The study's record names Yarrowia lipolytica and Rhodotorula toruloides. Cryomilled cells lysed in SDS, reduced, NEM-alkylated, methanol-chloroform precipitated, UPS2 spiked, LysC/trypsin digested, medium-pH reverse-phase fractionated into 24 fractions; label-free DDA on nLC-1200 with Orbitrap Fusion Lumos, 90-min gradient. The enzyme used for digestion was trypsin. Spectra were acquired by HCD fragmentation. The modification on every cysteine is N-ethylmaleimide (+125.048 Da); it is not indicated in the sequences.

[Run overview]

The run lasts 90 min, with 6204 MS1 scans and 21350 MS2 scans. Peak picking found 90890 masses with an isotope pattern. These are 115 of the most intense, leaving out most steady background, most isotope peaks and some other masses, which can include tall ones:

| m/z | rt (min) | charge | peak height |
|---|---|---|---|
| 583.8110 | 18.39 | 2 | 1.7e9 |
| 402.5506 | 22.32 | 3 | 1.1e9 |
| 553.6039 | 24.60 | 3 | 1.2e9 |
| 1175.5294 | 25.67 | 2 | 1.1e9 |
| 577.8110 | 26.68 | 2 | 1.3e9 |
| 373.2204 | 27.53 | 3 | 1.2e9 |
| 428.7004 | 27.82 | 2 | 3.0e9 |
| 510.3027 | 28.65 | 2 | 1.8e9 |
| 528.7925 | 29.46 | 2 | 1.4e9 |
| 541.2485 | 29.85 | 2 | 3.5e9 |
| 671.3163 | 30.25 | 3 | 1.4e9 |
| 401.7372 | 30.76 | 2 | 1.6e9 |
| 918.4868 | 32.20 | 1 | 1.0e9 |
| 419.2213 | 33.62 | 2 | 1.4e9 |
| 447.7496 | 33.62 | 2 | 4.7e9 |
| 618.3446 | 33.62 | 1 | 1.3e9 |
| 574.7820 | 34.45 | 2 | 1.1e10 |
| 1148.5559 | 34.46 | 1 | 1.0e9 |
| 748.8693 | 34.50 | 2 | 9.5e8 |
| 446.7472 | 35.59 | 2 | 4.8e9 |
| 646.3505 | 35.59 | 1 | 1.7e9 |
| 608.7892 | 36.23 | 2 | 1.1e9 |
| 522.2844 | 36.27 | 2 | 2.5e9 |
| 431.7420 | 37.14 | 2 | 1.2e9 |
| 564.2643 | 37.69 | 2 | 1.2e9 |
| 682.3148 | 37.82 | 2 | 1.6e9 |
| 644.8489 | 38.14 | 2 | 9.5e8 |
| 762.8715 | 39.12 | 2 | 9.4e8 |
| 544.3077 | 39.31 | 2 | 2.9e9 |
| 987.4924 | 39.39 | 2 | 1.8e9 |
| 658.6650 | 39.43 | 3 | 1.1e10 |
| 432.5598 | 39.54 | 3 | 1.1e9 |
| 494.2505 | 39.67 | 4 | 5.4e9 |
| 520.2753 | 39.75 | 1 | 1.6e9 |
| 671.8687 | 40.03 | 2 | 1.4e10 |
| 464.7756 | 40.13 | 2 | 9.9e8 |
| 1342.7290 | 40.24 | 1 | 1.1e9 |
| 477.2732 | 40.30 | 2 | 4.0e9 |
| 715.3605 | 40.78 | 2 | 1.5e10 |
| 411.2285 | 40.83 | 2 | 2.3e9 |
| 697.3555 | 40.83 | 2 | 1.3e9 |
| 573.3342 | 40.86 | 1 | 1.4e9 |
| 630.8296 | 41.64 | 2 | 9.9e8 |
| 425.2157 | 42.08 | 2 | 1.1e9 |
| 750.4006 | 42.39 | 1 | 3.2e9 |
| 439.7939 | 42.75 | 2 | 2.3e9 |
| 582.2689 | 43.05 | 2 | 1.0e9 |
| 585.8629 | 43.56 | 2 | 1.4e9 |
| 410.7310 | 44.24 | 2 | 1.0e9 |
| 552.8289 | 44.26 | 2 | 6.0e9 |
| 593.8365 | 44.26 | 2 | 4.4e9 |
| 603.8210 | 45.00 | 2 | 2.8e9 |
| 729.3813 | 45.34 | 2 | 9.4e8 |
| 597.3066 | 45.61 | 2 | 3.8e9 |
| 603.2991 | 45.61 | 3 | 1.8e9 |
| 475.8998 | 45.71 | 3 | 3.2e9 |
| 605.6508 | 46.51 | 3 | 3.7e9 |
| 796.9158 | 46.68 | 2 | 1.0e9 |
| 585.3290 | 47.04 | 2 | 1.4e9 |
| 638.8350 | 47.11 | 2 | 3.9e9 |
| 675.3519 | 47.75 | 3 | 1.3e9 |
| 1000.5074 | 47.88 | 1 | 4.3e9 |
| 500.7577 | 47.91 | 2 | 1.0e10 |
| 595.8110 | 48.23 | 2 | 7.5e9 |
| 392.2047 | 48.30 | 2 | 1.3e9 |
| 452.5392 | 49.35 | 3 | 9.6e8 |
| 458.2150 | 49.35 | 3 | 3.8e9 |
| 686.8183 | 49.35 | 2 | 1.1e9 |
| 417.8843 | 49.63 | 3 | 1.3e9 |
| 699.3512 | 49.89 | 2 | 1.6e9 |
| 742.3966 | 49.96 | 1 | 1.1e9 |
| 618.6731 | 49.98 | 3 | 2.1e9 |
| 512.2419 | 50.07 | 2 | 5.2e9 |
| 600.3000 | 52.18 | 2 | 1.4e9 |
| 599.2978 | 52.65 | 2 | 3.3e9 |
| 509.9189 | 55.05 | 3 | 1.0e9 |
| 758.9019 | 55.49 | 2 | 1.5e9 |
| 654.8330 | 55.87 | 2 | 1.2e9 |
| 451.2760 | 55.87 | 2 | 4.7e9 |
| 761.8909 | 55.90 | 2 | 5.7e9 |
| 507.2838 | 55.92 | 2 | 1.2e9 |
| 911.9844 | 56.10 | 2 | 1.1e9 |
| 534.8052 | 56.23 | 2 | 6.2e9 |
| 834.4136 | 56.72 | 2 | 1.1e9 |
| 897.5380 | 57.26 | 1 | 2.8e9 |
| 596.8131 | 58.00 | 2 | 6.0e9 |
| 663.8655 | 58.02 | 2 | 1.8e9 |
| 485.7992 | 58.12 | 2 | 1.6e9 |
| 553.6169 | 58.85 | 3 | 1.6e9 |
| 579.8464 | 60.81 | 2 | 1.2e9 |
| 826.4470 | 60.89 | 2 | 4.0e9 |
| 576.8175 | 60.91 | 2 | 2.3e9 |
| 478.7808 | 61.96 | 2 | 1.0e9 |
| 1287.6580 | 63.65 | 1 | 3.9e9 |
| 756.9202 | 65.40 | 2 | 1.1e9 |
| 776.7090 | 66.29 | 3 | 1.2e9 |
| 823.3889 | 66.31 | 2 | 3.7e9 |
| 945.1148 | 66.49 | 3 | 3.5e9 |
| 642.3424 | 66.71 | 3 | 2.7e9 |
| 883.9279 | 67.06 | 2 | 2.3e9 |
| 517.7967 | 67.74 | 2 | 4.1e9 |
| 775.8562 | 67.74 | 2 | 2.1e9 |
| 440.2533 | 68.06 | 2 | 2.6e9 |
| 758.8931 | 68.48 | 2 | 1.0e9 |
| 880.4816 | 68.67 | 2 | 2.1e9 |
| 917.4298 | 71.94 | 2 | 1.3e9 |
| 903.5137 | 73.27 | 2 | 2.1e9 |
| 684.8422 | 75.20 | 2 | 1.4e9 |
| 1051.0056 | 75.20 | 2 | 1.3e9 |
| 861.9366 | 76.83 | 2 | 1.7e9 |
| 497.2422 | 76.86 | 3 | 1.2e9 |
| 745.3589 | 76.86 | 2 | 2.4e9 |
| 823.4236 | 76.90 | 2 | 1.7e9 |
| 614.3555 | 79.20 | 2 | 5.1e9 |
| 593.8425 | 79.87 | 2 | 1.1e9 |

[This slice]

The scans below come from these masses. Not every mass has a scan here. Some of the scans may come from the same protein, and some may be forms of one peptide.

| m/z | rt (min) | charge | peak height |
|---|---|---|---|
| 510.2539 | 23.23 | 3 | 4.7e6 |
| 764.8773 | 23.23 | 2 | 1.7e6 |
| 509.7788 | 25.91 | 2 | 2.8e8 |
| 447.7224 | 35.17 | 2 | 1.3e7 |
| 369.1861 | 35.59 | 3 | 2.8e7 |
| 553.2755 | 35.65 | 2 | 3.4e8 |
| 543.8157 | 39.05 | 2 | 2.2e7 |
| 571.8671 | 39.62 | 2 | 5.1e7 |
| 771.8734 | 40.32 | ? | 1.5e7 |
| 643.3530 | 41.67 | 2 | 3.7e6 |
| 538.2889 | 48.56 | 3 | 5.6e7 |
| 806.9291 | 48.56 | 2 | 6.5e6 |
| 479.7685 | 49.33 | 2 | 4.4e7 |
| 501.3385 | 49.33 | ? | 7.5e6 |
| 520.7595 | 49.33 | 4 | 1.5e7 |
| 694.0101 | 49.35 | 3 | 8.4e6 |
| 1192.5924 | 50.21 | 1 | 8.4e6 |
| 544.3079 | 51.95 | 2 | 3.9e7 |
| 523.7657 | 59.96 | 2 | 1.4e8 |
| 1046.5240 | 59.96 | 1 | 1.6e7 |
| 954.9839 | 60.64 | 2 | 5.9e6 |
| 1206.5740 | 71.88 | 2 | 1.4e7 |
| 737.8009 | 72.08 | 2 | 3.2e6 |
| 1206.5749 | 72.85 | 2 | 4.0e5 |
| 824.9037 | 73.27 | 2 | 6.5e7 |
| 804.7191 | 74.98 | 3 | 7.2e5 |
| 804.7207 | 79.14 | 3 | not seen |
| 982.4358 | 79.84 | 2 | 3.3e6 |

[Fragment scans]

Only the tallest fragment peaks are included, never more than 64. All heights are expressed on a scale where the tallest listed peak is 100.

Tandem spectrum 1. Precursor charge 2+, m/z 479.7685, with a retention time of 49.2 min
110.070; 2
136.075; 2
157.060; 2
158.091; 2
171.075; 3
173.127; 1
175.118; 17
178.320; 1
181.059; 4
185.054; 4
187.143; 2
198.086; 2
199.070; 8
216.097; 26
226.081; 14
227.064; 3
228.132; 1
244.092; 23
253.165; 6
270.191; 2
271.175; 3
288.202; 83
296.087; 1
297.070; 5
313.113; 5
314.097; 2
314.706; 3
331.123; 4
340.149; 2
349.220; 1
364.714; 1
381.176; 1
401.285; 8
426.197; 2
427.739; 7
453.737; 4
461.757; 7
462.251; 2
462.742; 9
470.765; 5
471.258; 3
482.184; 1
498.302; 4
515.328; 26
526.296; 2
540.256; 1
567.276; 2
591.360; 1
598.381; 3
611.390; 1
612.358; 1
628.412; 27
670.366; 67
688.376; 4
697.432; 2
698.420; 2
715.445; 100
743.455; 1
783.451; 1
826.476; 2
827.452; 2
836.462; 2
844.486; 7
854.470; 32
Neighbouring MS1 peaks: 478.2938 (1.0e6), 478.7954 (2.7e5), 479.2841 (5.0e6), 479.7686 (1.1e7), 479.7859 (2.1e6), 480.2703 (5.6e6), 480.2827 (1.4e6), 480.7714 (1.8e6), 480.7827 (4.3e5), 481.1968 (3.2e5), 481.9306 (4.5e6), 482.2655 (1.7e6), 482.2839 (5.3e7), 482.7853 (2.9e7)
Top candidate: NESLNLLR (99%)
Source protein: RHTO0S02e06964g1_1 (RHTO0S_02e06964g, A0A061AGV9)
Assignments:
175.12	y1
288.20	y2
401.29	y3
515.33	y4
628.41	y5
314.71	y5++
715.45	y6
844.49	y7
244.09	b2
331.12	b3
158.09	y1-NH3
270.19	y2-H2O
271.18	y2-NH3
498.30	y4-NH3
611.39	y5-NH3
697.43	y6-H2O
698.42	y6-NH3
349.22	y6-H2O++
826.48	y7-H2O
827.45	y7-NH3
226.08	b2-H2O
227.06	b2-NH3
313.11	b3-H2O
314.10	b3-NH3
426.20	b4-H2O
216.10	a2
470.77	precursor-H2O++
471.26	precursor-NH3++
228.13	int. LN

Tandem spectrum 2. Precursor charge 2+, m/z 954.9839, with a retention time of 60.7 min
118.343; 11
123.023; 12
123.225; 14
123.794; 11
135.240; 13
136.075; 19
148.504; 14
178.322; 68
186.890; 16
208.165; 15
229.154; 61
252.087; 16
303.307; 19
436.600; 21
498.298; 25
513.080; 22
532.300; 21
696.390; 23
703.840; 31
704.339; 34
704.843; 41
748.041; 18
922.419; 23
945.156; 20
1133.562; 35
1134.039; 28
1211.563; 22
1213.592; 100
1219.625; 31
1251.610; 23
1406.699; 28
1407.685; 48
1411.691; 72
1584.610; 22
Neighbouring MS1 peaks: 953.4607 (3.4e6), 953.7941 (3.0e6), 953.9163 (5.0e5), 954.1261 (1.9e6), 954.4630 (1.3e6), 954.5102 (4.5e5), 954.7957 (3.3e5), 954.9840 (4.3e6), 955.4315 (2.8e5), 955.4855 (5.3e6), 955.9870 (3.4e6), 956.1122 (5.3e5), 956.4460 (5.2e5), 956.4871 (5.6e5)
Top candidate: no reliable match

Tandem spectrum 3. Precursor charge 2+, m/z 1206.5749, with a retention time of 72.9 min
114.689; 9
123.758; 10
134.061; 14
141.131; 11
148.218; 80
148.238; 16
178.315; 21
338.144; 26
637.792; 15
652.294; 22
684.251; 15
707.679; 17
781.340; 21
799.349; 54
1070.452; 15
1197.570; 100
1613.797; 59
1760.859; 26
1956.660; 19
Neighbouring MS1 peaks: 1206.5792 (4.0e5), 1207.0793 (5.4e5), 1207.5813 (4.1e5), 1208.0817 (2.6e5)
Top candidate: EHAWQFPQGGVEGEESLLEAAK (35%); alternatively EHAWQFPQGGVEGEESLIEAAK (20%)
Leucine and isoleucine cannot be told apart here.
Source protein: Large ribosomal subunit protein mL46 (FGENESH: predicted gene_4.191, A0A0K3C9W5), if the peptide is right
Assignments (first sequence):
1613.80	y16
1760.86	y17
338.14	b3
799.35	b6
781.34	b6-H2O
1197.57	precursor-H2O++

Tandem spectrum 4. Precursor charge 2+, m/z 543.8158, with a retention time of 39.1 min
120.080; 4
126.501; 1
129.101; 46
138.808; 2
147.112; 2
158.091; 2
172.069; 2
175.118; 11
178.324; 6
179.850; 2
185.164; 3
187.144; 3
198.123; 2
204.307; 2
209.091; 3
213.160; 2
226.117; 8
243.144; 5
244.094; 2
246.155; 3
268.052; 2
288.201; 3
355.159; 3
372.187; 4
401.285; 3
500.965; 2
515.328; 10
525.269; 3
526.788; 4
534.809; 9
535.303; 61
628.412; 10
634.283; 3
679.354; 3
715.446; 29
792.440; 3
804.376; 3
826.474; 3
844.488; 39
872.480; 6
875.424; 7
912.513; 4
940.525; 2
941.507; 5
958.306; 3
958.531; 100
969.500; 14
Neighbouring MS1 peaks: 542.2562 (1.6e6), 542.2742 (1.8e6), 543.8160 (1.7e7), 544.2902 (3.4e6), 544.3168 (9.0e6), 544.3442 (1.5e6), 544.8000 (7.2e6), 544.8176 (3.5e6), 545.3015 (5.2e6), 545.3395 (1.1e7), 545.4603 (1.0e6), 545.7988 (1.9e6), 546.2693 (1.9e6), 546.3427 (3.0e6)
Compared with scan 1, the neutral mass is about 128.09 Da heavier. The peaks in common include scan 1's y1, y2, y3, y4, y5, y6 and y7. Moved by the same mass: scan 1's b2 to 372.19 (b3 here).
Top candidate: KNESLNLLR (99%)
Source protein: RHTO0S02e06964g1_1 (RHTO0S_02e06964g, A0A061AGV9)
Assignments:
175.12	y1
288.20	y2
401.29	y3
515.33	y4
628.41	y5
715.45	y6
844.49	y7
958.53	y8
243.14	b2
372.19	b3
912.51	b8
158.09	y1-NH3
826.47	y7-H2O
940.53	y8-H2O
941.51	y8-NH3
226.12	b2-NH3
355.16	b3-NH3
534.81	precursor-H2O++
535.30	precursor-NH3++
244.09	int. NE

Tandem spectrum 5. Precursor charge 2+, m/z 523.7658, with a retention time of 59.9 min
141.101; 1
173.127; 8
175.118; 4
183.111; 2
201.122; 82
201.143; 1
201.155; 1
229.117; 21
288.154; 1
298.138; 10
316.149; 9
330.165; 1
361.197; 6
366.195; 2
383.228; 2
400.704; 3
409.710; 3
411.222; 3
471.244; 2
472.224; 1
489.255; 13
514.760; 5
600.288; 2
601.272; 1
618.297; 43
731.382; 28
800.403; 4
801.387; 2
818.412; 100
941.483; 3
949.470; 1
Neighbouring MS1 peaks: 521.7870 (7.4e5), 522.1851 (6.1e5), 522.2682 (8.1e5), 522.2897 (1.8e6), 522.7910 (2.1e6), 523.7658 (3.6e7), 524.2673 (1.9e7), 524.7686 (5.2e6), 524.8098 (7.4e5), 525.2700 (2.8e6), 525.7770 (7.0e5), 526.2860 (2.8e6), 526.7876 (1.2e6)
Top candidate: DLSLEQWR (99%)
Source protein: Syntaxin 1B/2/3 (Rt10032_c02g0951, A0A511KC08)
Assignments:
175.12	y1
361.20	y2
489.26	y3
618.30	y4
731.38	y5
366.20	y5++
818.41	y6
409.71	y6++
229.12	b2
316.15	b3
471.24	y3-H2O
472.22	y3-NH3
600.29	y4-H2O
601.27	y4-NH3
800.40	y6-H2O
801.39	y6-NH3
400.70	y6-H2O++
298.14	b3-H2O
411.22	b4-H2O
201.12	a2
288.15	a3
514.76	precursor-H2O++
330.17	int. SLE

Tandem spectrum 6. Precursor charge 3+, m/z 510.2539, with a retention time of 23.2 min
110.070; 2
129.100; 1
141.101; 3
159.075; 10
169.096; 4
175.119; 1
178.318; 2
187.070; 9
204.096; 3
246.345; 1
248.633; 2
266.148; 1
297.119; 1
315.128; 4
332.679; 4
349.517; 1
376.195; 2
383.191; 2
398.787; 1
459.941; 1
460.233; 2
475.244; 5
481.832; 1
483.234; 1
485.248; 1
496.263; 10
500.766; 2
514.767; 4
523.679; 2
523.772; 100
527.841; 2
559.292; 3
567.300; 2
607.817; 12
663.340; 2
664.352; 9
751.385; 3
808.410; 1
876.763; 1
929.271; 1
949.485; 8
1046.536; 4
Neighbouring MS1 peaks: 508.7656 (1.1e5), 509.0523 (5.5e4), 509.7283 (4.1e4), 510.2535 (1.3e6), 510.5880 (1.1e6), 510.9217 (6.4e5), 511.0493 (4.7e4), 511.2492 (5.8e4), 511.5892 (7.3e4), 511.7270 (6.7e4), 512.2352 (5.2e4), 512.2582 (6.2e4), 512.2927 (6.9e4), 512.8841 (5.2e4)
Top candidate: DAQPAPPTSPAPSHR (99%)
Source protein: Large ribosomal subunit protein mL46 (FGENESH: predicted gene_4.191, A0A0K3C9W5)
Assignments:
175.12	y1
496.26	y4
248.63	y4++
567.30	y5
664.35	y6
332.68	y6++
751.39	y7
376.20	y7++
949.49	y9
475.24	y9++
1046.54	y10
523.77	y10++
559.29	y11++
607.82	y12++
187.07	b2
315.13	b3
514.77	y10-H2O++
297.12	b3-H2O
159.08	a2
141.10	int. PA-CO
169.10	int. PA
266.15	int. PAP
383.19	int. PPTS
110.07	imm(H)

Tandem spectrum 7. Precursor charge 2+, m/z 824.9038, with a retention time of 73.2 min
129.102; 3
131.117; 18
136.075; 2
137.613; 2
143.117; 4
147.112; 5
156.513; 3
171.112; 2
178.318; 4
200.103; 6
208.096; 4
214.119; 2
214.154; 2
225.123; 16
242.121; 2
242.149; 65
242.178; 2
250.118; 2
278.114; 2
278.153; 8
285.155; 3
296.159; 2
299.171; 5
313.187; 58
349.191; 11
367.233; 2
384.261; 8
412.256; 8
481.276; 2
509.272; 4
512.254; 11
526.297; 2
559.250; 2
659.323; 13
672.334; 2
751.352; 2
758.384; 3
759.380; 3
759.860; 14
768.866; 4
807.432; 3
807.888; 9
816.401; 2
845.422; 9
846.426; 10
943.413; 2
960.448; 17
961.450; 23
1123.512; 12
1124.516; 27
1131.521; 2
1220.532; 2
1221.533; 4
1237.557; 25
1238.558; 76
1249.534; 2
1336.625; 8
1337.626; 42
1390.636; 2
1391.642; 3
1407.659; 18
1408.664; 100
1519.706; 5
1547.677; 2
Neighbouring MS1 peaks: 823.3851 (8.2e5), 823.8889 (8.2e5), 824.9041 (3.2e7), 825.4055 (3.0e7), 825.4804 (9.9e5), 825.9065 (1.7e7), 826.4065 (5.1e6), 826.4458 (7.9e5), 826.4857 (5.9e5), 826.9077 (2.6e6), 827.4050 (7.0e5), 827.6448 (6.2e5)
Top candidate: IQAVNYDSVFYAMK (99%)
Source protein: Syntaxin 1B/2/3 (Rt10032_c02g0951, A0A511KC08)
Assignments:
147.11	y1
278.15	y2
349.19	y3
512.25	y4
659.32	y5
758.38	y6
845.42	y7
960.45	y8
1123.51	y9
1237.56	y10
1336.63	y11
1407.66	y12
242.15	b2
313.19	b3
412.26	b4
526.30	b5
129.10	y1-H2O
1220.53	y10-NH3
1390.64	y12-NH3
225.12	b2-NH3
296.16	b3-NH3
509.27	b5-NH3
672.33	b6-NH3
214.15	a2
384.26	a4
143.12	int. AV-CO
171.11	int. AV
200.10	int. QA
214.12	int. VN
250.12	int. NY-CO
278.11	int. NY
285.16	int. AVN
299.17	int. QAV
136.08	imm(Y)
1391.64	y12-NH3 isotope

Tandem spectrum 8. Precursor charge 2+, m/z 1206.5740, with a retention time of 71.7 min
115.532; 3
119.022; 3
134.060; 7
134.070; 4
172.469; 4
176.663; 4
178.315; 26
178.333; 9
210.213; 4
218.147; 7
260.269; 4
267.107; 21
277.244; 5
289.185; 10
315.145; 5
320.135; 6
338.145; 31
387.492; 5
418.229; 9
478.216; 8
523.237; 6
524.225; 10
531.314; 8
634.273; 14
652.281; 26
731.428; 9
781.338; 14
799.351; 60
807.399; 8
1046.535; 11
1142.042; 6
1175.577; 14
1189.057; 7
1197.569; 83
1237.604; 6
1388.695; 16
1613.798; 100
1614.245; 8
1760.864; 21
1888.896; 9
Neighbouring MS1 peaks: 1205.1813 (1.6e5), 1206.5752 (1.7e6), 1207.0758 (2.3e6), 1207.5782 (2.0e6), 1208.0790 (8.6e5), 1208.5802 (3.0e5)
Top candidate: EHAWQFPQGGVEGEESLLEAAK (60%); alternatively EHAWQFPQGGVEGEESLIEAAK (35%)
Leucine and isoleucine cannot be told apart here.
Source protein: Large ribosomal subunit protein mL46 (FGENESH: predicted gene_4.191, A0A0K3C9W5)
Assignments (first sequence):
218.15	y2
289.19	y3
418.23	y4
531.31	y5
731.43	y7
1046.54	y10
1175.58	y11
1388.70	y14
1613.80	y16
807.40	y16++
1760.86	y17
1888.90	y18
1142.04	y21++
267.11	b2
338.15	b3
524.23	b4
652.28	b5
799.35	b6
320.14	b3-H2O
634.27	b5-H2O
781.34	b6-H2O
1197.57	precursor-H2O++
315.15	int. WQ
523.24	int. HAWQ

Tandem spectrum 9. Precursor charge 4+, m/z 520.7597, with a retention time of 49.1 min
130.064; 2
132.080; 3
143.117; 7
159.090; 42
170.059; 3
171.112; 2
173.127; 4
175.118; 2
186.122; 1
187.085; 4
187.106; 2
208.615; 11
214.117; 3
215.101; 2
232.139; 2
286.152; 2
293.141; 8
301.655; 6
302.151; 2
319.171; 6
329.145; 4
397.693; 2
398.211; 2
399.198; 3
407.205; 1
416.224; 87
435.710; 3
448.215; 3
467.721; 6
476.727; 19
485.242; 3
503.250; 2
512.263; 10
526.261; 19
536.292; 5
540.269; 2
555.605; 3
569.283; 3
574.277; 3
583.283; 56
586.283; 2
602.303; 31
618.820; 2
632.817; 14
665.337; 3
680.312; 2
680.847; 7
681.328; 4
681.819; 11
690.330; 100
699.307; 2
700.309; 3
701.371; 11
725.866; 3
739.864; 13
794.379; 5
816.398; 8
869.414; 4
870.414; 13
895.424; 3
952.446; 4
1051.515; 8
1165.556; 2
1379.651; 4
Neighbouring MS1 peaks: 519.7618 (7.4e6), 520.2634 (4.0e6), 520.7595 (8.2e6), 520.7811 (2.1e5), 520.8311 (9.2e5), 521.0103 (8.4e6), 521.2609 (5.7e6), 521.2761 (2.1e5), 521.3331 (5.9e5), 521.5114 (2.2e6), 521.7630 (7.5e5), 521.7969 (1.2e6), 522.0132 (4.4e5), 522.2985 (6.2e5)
Top candidate: RELHEETGVNVDVWPSGR (99%)
Source protein: Large ribosomal subunit protein mL46 (FGENESH: predicted gene_4.191, A0A0K3C9W5)
Assignments:
175.12	y1
232.14	y2
319.17	y3
416.22	y4
208.62	y4++
602.30	y5
301.66	y5++
701.37	y6
816.40	y7
286.15	b2
536.29	b4
665.34	b5
794.38	b6
397.69	b6++
895.42	b7
448.22	b7++
952.45	b8
476.73	b8++
1051.52	b9
526.26	b9++
1165.56	b10
583.28	b10++
632.82	b11++
1379.65	b12
690.33	b12++
739.86	b13++
555.61	b14+++
398.21	y4-H2O
399.20	y4-NH3
293.14	y5-NH3++
467.72	b8-H2O++
574.28	b10-H2O++
681.33	b12-H2O++
681.82	b12-NH3++
186.12	int. VN-CO
187.11	int. VD-CO
214.12	int. VN
215.10	int. VD
329.15	int. NVD
159.09	imm(W)

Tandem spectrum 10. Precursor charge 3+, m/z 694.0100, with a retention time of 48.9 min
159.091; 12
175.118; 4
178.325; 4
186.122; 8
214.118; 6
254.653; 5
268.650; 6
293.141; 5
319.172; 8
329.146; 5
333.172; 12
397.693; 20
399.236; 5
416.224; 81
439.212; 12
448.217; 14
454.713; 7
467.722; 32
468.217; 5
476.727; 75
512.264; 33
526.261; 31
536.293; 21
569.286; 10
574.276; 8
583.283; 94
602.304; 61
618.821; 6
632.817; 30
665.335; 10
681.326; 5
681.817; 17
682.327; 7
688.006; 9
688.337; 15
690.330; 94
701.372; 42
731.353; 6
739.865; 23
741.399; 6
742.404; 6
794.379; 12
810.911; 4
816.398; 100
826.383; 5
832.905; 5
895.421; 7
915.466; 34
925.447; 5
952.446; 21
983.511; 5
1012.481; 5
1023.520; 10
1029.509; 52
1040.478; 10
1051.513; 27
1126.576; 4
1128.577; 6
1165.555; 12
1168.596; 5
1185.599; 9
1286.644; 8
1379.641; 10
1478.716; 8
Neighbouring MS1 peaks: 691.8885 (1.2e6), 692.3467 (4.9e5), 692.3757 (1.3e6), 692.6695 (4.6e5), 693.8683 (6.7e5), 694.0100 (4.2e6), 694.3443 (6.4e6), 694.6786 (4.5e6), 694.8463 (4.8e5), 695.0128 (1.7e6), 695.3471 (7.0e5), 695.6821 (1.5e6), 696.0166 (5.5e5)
Same neutral mass as scan 9, in a different charge state and at about the same time. Shared peaks include that scan's b12++, b13++, y1, y3, y4, y5, y6 and y7.
Top candidate: RELHEETGVNVDVWPSGR (99%)
Source protein: Large ribosomal subunit protein mL46 (FGENESH: predicted gene_4.191, A0A0K3C9W5)
Assignments:
175.12	y1
319.17	y3
416.22	y4
602.30	y5
701.37	y6
816.40	y7
915.47	y8
1029.51	y9
1128.58	y10
1185.60	y11
1286.64	y12
399.24	b3
536.29	b4
268.65	b4++
665.34	b5
333.17	b5++
794.38	b6
397.69	b6++
895.42	b7
448.22	b7++
952.45	b8
476.73	b8++
1051.51	b9
526.26	b9++
1165.56	b10
583.28	b10++
632.82	b11++
1379.64	b12
690.33	b12++
1478.72	b13
739.87	b13++
832.91	b14++
293.14	y5-NH3++
1012.48	y9-NH3
439.21	b7-H2O++
467.72	b8-H2O++
468.22	b8-NH3++
574.28	b10-H2O++
681.33	b12-H2O++
681.82	b12-NH3++
731.35	b13-NH3++
1023.52	a9
688.01	precursor-H2O+++
688.34	precursor-NH3+++
186.12	int. VN-CO
214.12	int. VN
329.15	int. NVD
159.09	imm(W)

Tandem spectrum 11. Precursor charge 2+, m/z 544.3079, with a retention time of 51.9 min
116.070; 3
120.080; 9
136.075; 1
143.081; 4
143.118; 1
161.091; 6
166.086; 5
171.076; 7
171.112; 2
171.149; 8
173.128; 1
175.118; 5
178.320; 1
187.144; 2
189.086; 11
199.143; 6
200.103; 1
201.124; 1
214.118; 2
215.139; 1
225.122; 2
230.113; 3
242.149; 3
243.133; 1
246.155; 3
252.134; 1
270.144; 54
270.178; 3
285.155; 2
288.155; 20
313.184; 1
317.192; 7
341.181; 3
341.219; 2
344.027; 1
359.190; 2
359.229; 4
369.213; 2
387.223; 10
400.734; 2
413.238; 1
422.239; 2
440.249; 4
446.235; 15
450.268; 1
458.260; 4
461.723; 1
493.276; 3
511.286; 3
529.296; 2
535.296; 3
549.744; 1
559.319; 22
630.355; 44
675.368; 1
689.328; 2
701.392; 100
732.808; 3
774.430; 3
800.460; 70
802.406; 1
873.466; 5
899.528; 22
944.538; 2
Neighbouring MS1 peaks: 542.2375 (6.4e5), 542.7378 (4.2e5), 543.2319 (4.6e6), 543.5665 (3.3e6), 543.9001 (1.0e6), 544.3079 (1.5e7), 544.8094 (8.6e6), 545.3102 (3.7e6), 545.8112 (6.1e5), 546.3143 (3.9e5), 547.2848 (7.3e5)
Top candidate: STVVAALEAAR (99%)
Source protein: fructose-bisphosphate aldolase (FGENESH: predicted gene_7.294, A0A0K3CGG0)
Assignments:
175.12	y1
246.16	y2
317.19	y3
446.24	y4
559.32	y5
630.36	y6
701.39	y7
800.46	y8
400.73	y8++
899.53	y9
450.27	y9++
189.09	b2
288.16	b3
387.22	b4
458.26	b5
529.30	b6
171.08	b2-H2O
270.14	b3-H2O
369.21	b4-H2O
440.25	b5-H2O
511.29	b6-H2O
161.09	a2
359.23	a4
143.08	int. AA
143.12	int. VA-CO
171.11	int. VA
171.15	int. VV-CO
173.13	int. TV-CO
199.14	int. VV
201.12	int. TV
215.14	int. LE-CO
225.12	int. LE-H2O
242.15	int. VAA
243.13	int. LE
270.18	int. VVA
341.22	int. VVAA

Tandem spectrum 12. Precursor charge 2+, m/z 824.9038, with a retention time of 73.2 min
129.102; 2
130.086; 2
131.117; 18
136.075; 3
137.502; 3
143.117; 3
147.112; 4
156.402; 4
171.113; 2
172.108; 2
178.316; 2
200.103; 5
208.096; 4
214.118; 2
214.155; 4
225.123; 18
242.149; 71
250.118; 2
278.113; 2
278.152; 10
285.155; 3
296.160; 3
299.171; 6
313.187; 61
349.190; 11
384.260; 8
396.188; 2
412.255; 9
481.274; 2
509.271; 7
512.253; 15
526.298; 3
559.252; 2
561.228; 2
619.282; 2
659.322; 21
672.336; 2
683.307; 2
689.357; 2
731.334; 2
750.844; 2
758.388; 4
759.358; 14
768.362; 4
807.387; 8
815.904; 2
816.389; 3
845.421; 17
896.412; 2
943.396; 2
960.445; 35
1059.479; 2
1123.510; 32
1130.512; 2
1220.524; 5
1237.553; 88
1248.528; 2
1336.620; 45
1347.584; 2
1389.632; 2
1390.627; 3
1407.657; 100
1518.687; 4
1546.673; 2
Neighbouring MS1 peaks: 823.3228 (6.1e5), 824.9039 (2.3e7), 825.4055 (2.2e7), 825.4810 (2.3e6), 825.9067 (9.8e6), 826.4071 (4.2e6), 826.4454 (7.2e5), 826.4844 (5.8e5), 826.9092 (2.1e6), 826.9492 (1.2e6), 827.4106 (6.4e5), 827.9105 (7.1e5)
Same precursor as scan 7 and at about the same time. Recurring here: scan 7's y5, y6, y7, y8, y9, y10, y11 and y12.
Top candidate: IQAVNYDSVFYAMK (99%)
Source protein: Syntaxin 1B/2/3 (Rt10032_c02g0951, A0A511KC08)
Assignments:
147.11	y1
278.15	y2
349.19	y3
512.25	y4
659.32	y5
758.39	y6
845.42	y7
960.45	y8
1123.51	y9
1237.55	y10
619.28	y10++
1336.62	y11
1407.66	y12
768.36	y13++
242.15	b2
313.19	b3
412.26	b4
526.30	b5
689.36	b6
129.10	y1-H2O
130.09	y1-NH3
1220.52	y10-NH3
1390.63	y12-NH3
1518.69	y13-NH3
759.36	y13-H2O++
225.12	b2-NH3
296.16	b3-NH3
509.27	b5-NH3
672.34	b6-NH3
214.16	a2
384.26	a4
815.90	precursor-H2O++
816.39	precursor-NH3++
143.12	int. AV-CO
171.11	int. AV
172.11	int. QA-CO
200.10	int. QA
214.12	int. VN
250.12	int. NY-CO
278.11	int. NY
285.16	int. AVN
299.17	int. QAV
136.08	imm(Y)

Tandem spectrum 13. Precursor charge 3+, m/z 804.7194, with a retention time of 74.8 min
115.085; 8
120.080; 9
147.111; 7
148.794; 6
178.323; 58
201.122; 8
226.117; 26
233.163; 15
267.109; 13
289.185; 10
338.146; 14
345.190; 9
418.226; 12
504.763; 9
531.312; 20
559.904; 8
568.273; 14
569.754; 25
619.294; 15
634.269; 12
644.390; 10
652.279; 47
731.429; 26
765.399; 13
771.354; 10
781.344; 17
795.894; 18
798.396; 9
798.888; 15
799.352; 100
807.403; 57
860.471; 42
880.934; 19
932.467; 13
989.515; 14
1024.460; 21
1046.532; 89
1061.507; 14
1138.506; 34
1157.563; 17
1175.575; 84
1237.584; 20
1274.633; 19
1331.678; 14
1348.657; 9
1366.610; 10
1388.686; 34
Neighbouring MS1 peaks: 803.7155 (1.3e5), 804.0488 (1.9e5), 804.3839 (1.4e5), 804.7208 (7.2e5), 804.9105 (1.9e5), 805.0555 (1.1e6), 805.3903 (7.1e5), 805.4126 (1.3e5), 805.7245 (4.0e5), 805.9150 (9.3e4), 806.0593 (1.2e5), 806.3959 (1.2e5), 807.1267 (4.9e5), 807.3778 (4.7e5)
Top candidate: EHAWQFPQGGVEGEESLLEAAK (60%); alternatively EHAWQFPQGGVEGEESLIEAAK (35%)
Leucine and isoleucine cannot be told apart here.
Source protein: Large ribosomal subunit protein mL46 (FGENESH: predicted gene_4.191, A0A0K3C9W5)
Assignments (first sequence):
147.11	y1
289.19	y3
418.23	y4
531.31	y5
644.39	y6
731.43	y7
860.47	y8
989.52	y9
1046.53	y10
1175.58	y11
1274.63	y12
1331.68	y13
1388.69	y14
807.40	y16++
880.93	y17++
267.11	b2
338.15	b3
652.28	b5
799.35	b6
1024.46	b8
1138.51	b10
569.75	b10++
1237.58	b11
619.29	b11++
1366.61	b12
201.12	y2-NH3
1157.56	y11-H2O
798.40	y16-H2O++
798.89	y16-NH3++
634.27	b5-H2O
781.34	b6-H2O
771.35	a6
226.12	int. PQ
568.27	int. PQGGVE
120.08	imm(F)

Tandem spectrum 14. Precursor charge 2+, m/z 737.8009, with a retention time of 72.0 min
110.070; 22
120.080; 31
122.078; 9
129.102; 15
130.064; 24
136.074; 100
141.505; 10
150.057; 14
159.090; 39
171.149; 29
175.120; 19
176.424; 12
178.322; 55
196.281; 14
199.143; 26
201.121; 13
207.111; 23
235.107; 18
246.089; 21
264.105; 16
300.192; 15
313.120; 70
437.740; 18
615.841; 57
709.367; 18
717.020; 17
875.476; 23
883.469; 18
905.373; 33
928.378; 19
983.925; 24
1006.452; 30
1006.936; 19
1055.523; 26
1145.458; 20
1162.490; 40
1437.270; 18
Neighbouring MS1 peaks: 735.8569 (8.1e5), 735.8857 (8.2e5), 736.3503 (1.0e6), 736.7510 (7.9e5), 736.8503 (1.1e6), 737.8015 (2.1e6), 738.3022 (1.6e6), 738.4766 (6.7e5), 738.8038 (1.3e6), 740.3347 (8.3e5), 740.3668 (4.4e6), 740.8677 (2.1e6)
Top candidate: MNVDTDTQWAYM (75%)
Source protein: fructose-bisphosphate aldolase (FGENESH: predicted gene_7.294, A0A0K3CGG0), if the peptide is right
Assignments:
150.06	y1
313.12	y2
246.09	b2
905.37	b8
1162.49	b10
1145.46	b10-NH3
136.07	imm(Y)
159.09	imm(W)

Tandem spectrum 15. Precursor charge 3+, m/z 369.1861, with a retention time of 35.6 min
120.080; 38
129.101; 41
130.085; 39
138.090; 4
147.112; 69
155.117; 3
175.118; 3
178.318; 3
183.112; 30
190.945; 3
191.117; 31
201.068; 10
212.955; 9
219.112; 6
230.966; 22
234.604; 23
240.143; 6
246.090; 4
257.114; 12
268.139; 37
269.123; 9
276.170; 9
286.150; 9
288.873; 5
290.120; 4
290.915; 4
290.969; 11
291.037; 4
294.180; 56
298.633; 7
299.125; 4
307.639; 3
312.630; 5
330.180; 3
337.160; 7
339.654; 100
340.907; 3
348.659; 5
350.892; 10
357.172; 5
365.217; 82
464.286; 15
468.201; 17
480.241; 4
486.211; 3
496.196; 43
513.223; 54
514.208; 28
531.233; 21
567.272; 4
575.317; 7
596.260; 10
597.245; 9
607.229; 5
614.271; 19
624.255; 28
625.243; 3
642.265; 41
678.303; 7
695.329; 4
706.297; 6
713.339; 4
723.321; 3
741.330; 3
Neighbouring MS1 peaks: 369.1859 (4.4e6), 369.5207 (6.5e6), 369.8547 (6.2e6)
Top candidate: ERCQVAFK (99%)
Source protein: fructose-bisphosphate aldolase (FGENESH: predicted gene_7.294, A0A0K3CGG0)
Assignments:
147.11	y1
294.18	y2
365.22	y3
183.11	y3++
464.29	y4
286.15	b2
514.21	b3
642.27	b4
741.33	b5
129.10	y1-H2O
130.09	y1-NH3
276.17	y2-H2O
575.32	y5-NH3
480.24	y7-NH3++
268.14	b2-H2O
269.12	b2-NH3
496.20	b3-H2O
624.26	b4-H2O
625.24	b4-NH3
312.63	b4-H2O++
723.32	b5-H2O
486.21	a3
614.27	a4
713.34	a5
191.12	int. AF-CO
219.11	int. AF
513.22	int. RCQ
120.08	imm(F)

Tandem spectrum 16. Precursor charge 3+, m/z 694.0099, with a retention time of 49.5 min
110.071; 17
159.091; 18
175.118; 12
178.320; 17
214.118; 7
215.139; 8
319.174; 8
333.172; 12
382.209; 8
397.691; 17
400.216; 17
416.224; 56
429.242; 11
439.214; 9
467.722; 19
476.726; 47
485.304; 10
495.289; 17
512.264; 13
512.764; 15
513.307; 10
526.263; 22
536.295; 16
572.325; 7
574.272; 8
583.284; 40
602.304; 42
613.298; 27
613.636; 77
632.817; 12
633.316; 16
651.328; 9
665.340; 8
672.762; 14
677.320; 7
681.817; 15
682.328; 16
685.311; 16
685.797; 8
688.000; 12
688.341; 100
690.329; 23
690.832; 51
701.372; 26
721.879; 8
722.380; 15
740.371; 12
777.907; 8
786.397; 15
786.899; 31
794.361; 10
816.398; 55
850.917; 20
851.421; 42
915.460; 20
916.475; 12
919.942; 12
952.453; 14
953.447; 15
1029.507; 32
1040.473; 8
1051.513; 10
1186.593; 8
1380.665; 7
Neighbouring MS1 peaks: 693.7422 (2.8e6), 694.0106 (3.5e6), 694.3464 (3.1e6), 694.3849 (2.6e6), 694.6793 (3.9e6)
The same precursor as scan 10. The peaks in common include that scan's y1, y3, y4, y5, y6, y7, y8 and y9.
Top candidate: RELHEETGVNVDVWPSGR (99%)
Source protein: Large ribosomal subunit protein mL46 (FGENESH: predicted gene_4.191, A0A0K3C9W5)
Assignments:
175.12	y1
319.17	y3
416.22	y4
602.30	y5
701.37	y6
816.40	y7
915.46	y8
1029.51	y9
536.30	b4
665.34	b5
333.17	b5++
397.69	b6++
952.45	b8
476.73	b8++
1051.51	b9
526.26	b9++
583.28	b10++
632.82	b11++
690.33	b12++
953.45	b17++
382.21	b3-NH3
439.21	b7-H2O++
467.72	b8-H2O++
574.27	b10-H2O++
681.82	b12-NH3++
688.00	precursor-H2O+++
688.34	precursor-NH3+++
214.12	int. VN
110.07	imm(H)
159.09	imm(W)
633.32	b11++ isotope

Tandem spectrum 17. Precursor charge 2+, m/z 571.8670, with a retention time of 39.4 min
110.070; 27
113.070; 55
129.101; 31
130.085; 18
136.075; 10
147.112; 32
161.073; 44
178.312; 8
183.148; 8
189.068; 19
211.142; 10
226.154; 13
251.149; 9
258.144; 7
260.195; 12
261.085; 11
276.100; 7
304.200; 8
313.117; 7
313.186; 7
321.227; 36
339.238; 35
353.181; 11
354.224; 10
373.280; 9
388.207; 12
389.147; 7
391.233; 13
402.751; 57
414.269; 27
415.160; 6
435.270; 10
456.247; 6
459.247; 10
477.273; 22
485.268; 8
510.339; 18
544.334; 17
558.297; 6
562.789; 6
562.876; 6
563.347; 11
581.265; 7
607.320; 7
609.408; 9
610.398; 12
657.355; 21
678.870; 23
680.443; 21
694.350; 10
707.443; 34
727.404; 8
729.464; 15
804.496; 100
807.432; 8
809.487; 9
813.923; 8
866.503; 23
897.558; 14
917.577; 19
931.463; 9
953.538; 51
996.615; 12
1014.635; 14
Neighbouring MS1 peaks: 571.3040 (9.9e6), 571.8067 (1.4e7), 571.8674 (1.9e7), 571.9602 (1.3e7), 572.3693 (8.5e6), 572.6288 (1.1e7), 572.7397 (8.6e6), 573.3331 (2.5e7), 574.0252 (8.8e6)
Top candidate: KPLPPPVPAVK (99%)
Source protein: a variant or close relative of fructose-bisphosphate aldolase (FGENESH: predicted gene_7.294, A0A0K3CGG0)
Assignments:
147.11	y1
414.27	y4
707.44	y7
354.22	y7++
804.50	y8
402.75	y8++
917.58	y9
1014.64	y10
226.15	b2
339.24	b3
729.46	b7
897.56	b9
996.62	b10
129.10	y1-H2O
130.09	y1-NH3
321.23	b3-H2O
809.49	b8-NH3
563.35	precursor-NH3++
183.15	int. PL-CO
211.14	int. PL
391.23	int. PPPV
Probable co-eluting peptide: GMSGEAVHILK/2 at m/z 571.30, with b2 189.07, y2 260.20, b3 276.10, y3 373.28, y4 510.34, y5 609.41, y6 680.44, y8 866.50, y9 953.54

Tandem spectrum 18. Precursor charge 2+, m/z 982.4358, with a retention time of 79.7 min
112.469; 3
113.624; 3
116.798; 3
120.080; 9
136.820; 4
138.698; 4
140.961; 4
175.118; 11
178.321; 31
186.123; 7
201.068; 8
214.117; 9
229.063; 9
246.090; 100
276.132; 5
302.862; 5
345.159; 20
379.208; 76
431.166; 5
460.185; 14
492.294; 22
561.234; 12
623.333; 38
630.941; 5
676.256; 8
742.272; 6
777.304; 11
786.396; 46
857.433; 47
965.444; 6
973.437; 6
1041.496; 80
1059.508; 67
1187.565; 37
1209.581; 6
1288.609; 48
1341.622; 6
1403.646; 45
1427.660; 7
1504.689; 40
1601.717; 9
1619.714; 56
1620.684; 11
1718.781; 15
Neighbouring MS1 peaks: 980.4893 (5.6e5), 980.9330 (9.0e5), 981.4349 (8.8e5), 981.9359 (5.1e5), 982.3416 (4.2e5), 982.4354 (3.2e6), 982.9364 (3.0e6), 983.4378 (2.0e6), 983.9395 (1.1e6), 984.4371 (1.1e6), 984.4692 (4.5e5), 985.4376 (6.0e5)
Top candidate: MNVDTDTQW[+15.9949]AYMIGFR (99%)
Source protein: fructose-bisphosphate aldolase (FGENESH: predicted gene_7.294, A0A0K3CGG0)
Assignments:
175.12	y1
379.21	y3
492.29	y4
623.33	y5
786.40	y6
857.43	y7
1059.51	y8
1187.57	y9
1288.61	y10
1403.65	y11
1504.69	y12
1619.71	y13
1718.78	y14
246.09	b2
345.16	b3
460.19	b4
561.23	b5
676.26	b6
777.30	b7
1601.72	y13-H2O
229.06	b2-NH3
973.44	precursor-H2O++
186.12	int. NV-CO
214.12	int. NV
120.08	imm(F)

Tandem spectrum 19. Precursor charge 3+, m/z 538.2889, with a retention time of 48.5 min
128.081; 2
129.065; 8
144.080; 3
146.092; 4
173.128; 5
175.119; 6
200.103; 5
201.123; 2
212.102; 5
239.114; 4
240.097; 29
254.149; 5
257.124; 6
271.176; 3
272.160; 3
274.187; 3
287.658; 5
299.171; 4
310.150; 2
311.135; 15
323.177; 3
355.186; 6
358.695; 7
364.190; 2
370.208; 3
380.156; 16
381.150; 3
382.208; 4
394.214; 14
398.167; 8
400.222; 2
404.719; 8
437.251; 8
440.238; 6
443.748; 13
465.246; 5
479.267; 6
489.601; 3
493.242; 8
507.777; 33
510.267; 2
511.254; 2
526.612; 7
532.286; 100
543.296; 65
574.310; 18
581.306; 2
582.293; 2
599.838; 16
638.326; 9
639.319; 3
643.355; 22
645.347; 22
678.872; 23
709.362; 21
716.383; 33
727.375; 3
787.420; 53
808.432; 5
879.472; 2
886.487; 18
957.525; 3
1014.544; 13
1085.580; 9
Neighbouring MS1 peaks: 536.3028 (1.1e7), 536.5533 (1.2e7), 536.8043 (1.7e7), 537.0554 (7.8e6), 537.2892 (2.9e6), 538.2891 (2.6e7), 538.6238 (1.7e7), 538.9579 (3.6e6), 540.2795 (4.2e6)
Top candidate: QQASIAGAVAAAHYVR (99%)
Source protein: fructose-bisphosphate aldolase (FGENESH: predicted gene_7.294, A0A0K3CGG0)
Assignments:
175.12	y1
274.19	y2
437.25	y3
574.31	y4
287.66	y4++
645.35	y5
323.18	y5++
716.38	y6
358.70	y6++
787.42	y7
394.21	y7++
886.49	y8
443.75	y8++
957.53	y9
479.27	y9++
1014.54	y10
507.78	y10++
1085.58	y11
543.30	y11++
599.84	y12++
643.36	y13++
678.87	y14++
257.12	b2
727.38	b8
239.11	b2-H2O
240.10	b2-NH3
310.15	b3-H2O
311.14	b3-NH3
398.17	b4-NH3
510.27	b5-H2O
511.25	b5-NH3
581.31	b6-H2O
582.29	b6-NH3
638.33	b7-H2O
709.36	b8-H2O
808.43	b9-H2O
879.47	b10-H2O
532.29	precursor-H2O+++
129.07	int. AG
173.13	int. SI-CO
200.10	int. QA
201.12	int. SI
254.15	int. ASI-H2O
272.16	int. ASI
299.17	int. AGAV
400.22	int. QASI

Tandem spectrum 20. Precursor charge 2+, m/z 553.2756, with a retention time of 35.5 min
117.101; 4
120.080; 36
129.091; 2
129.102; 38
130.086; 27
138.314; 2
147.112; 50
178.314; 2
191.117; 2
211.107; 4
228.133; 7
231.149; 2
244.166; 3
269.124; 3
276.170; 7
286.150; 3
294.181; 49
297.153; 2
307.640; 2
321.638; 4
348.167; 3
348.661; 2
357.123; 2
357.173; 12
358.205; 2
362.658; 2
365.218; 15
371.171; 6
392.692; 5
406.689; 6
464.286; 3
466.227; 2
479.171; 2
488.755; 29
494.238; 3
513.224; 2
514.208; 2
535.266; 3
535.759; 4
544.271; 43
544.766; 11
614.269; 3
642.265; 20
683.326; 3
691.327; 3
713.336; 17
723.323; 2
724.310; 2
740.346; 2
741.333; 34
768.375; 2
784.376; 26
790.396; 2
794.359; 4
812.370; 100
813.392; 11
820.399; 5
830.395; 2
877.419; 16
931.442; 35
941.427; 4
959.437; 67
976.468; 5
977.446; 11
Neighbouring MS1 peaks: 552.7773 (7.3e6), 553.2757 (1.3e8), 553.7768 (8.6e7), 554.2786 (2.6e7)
Same neutral mass as scan 15, at another charge and at about the same time. The peaks in common include scan 15's b2, b3, b4, b5, y1, y2, y3 and y4.
Top candidate: ERCQVAFK (99%)
Source protein: fructose-bisphosphate aldolase (FGENESH: predicted gene_7.294, A0A0K3CGG0)
Assignments:
147.11	y1
294.18	y2
365.22	y3
464.29	y4
820.40	y6
488.76	y7++
286.15	b2
514.21	b3
642.27	b4
321.64	b4++
741.33	b5
371.17	b5++
812.37	b6
406.69	b6++
959.44	b7
129.10	y1-H2O
130.09	y1-NH3
276.17	y2-H2O
269.12	b2-NH3
723.32	b5-H2O
724.31	b5-NH3
362.66	b5-NH3++
794.36	b6-H2O
941.43	b7-H2O
614.27	a4
713.34	a5
784.38	a6
931.44	a7
544.27	precursor-H2O++
544.77	precursor-NH3++
228.13	int. QV
357.12	int. CQ
513.22	int. RCQ
120.08	imm(F)

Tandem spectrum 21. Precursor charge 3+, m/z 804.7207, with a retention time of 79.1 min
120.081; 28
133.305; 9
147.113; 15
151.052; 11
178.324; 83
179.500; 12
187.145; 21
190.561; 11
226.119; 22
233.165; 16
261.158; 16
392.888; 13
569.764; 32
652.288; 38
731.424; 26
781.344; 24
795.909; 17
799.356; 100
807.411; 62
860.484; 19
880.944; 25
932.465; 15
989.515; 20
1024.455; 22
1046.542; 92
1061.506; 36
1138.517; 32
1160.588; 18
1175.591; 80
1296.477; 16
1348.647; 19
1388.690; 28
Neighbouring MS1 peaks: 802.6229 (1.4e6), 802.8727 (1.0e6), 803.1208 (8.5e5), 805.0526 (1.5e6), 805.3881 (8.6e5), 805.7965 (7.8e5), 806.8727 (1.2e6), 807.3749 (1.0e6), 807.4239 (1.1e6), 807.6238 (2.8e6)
Top candidate: EHAWQFPQGGVEGEESLLEAAK (55%); alternatively EHAWQFPQGGVEGEESLIEAAK (35%)
Leucine and isoleucine cannot be told apart here.
Source protein: Large ribosomal subunit protein mL46 (FGENESH: predicted gene_4.191, A0A0K3C9W5)
Assignments (first sequence):
147.11	y1
731.42	y7
860.48	y8
989.52	y9
1046.54	y10
1175.59	y11
1388.69	y14
807.41	y16++
880.94	y17++
652.29	b5
799.36	b6
1024.46	b8
1138.52	b10
569.76	b10++
781.34	b6-H2O
226.12	int. PQ
120.08	imm(F)

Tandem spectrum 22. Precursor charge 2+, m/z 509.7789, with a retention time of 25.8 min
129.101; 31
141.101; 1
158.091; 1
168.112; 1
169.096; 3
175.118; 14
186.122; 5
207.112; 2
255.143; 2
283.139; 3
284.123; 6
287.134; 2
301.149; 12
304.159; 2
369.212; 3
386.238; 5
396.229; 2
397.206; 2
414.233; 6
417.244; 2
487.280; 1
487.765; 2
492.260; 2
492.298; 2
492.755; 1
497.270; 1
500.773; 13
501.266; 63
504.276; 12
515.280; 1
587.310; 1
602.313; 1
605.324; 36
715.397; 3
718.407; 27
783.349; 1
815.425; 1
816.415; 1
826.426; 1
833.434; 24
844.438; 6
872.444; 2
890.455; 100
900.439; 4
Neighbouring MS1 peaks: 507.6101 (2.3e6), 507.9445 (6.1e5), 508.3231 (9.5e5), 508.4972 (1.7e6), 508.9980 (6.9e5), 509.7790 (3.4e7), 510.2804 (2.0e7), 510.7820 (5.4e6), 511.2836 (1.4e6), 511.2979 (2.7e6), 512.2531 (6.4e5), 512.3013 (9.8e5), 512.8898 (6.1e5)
Top candidate: KGDITSLER (99%)
Source protein: Large ribosomal subunit protein mL46 (FGENESH: predicted gene_4.191, A0A0K3C9W5)
Assignments:
175.12	y1
304.16	y2
417.24	y3
504.28	y4
605.32	y5
718.41	y6
833.43	y7
890.46	y8
186.12	b2
301.15	b3
414.23	b4
515.28	b5
602.31	b6
715.40	b7
844.44	b8
158.09	y1-NH3
287.13	y2-NH3
587.31	y5-H2O
815.43	y7-H2O
872.44	y8-H2O
168.11	b2-H2O
169.10	b2-NH3
283.14	b3-H2O
284.12	b3-NH3
397.21	b4-NH3
497.27	b5-H2O
826.43	b8-H2O
386.24	a4
500.77	precursor-H2O++
501.27	precursor-NH3++

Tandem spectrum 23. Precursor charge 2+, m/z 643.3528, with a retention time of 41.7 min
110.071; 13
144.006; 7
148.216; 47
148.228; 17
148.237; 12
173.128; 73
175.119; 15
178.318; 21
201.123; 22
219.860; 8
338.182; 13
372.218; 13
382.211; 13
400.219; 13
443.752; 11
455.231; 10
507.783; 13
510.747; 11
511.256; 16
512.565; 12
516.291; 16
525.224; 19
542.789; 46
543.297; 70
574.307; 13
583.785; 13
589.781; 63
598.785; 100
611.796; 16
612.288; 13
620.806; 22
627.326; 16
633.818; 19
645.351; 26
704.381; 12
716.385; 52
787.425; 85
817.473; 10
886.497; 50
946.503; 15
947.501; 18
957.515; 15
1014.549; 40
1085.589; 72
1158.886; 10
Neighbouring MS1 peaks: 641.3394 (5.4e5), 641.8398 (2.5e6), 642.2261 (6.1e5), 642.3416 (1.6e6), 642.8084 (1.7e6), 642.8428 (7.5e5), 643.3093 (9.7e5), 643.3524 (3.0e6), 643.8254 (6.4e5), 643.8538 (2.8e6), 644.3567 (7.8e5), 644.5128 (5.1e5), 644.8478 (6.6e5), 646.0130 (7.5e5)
Against scan 19, the neutral mass is about 327.15 Da lighter. Shared peaks include scan 19's y7, y8, y8++, y9, y10, y10++, y11 and y11++. Moved by the same mass: scan 19's b8 to 400.22 (b5 here).
Top candidate: SIAGAVAAAHYVR (99%)
Source protein: fructose-bisphosphate aldolase (FGENESH: predicted gene_7.294, A0A0K3CGG0)
Assignments:
175.12	y1
574.31	y4
645.35	y5
716.39	y6
787.43	y7
886.50	y8
443.75	y8++
957.52	y9
1014.55	y10
507.78	y10++
1085.59	y11
543.30	y11++
201.12	b2
400.22	b5
382.21	b5-H2O
173.13	a2
110.07	imm(H)

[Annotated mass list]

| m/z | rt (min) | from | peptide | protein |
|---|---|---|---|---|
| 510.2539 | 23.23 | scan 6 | DAQPAPPTSPAPSHR | Large ribosomal subunit protein mL46 (A0A0K3C9W5) |
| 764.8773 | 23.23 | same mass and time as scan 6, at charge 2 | DAQPAPPTSPAPSHR | Large ribosomal subunit protein mL46 (A0A0K3C9W5) |
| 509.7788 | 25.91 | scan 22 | KGDITSLER | Large ribosomal subunit protein mL46 (A0A0K3C9W5) |
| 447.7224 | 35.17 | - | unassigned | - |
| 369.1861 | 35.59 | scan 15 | ERCQVAFK | fructose-bisphosphate aldolase (A0A0K3CGG0) |
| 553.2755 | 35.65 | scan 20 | ERCQVAFK | fructose-bisphosphate aldolase (A0A0K3CGG0) |
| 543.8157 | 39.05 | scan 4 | KNESLNLLR | RHTO0S02e06964g1_1 (A0A061AGV9) |
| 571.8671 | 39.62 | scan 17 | KPLPPPVPAVK | a variant or close relative of fructose-bisphosphate aldolase (A0A0K3CGG0) |
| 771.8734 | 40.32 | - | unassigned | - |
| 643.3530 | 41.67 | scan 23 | SIAGAVAAAHYVR | fructose-bisphosphate aldolase (A0A0K3CGG0) |
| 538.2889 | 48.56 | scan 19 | QQASIAGAVAAAHYVR | fructose-bisphosphate aldolase (A0A0K3CGG0) |
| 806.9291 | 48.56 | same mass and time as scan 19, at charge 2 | QQASIAGAVAAAHYVR | fructose-bisphosphate aldolase (A0A0K3CGG0) |
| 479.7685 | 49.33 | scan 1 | NESLNLLR | RHTO0S02e06964g1_1 (A0A061AGV9) |
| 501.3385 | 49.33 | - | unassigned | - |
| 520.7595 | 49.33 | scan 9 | RELHEETGVNVDVWPSGR | Large ribosomal subunit protein mL46 (A0A0K3C9W5) |
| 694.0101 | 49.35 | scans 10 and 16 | RELHEETGVNVDVWPSGR | Large ribosomal subunit protein mL46 (A0A0K3C9W5) |
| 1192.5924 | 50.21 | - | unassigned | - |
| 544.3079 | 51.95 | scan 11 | STVVAALEAAR | fructose-bisphosphate aldolase (A0A0K3CGG0) |
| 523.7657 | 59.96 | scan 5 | DLSLEQWR | Syntaxin 1B/2/3 (A0A511KC08) |
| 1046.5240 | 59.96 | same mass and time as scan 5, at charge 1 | DLSLEQWR | Syntaxin 1B/2/3 (A0A511KC08) |
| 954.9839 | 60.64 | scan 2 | unassigned | - |
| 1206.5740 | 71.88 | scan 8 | EHAWQFPQGGVEGEESLLEAAK (I or L uncertain) | Large ribosomal subunit protein mL46 (A0A0K3C9W5) |
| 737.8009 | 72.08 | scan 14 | MNVDTDTQWAYM (uncertain) | fructose-bisphosphate aldolase (A0A0K3CGG0), if the peptide is right |
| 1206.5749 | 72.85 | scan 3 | EHAWQFPQGGVEGEESLLEAAK (only a guess) | Large ribosomal subunit protein mL46 (A0A0K3C9W5), if the peptide is right |
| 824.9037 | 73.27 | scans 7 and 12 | IQAVNYDSVFYAMK | Syntaxin 1B/2/3 (A0A511KC08) |
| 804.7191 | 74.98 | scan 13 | EHAWQFPQGGVEGEESLLEAAK (I or L uncertain) | Large ribosomal subunit protein mL46 (A0A0K3C9W5) |
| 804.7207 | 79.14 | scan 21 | EHAWQFPQGGVEGEESLLEAAK (I or L uncertain) | Large ribosomal subunit protein mL46 (A0A0K3C9W5) |
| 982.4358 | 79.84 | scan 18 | MNVDTDTQW[+15.9949]AYMIGFR | fructose-bisphosphate aldolase (A0A0K3CGG0) |

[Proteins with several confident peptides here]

- Scans 1 and 4: 2 peptides of RHTO0S02e06964g1_1 (RHTO0S_02e06964g, A0A061AGV9). These scans cover residues 60-68 of its 207 residues.
- Scans 5, 7 and 12: 2 peptides of Syntaxin 1B/2/3 (Rt10032_c02g0951, A0A511KC08). These scans cover residues 767-774 and 776-789 of its 913 residues.
- Scans 6, 8, 9, 10, 13, 16, 21 and 22: 4 peptides of Large ribosomal subunit protein mL46 (FGENESH: predicted gene_4.191, A0A0K3C9W5). These scans cover residues 39-53, 155-163 and 179-218 of its 294 residues. Scan 3 may belong here too.
- Scans 11, 15, 17, 18, 19, 20 and 23: 6 peptides of fructose-bisphosphate aldolase (FGENESH: predicted gene_7.294, A0A0K3CGG0) or of its close relatives. Scan 14 may belong here too.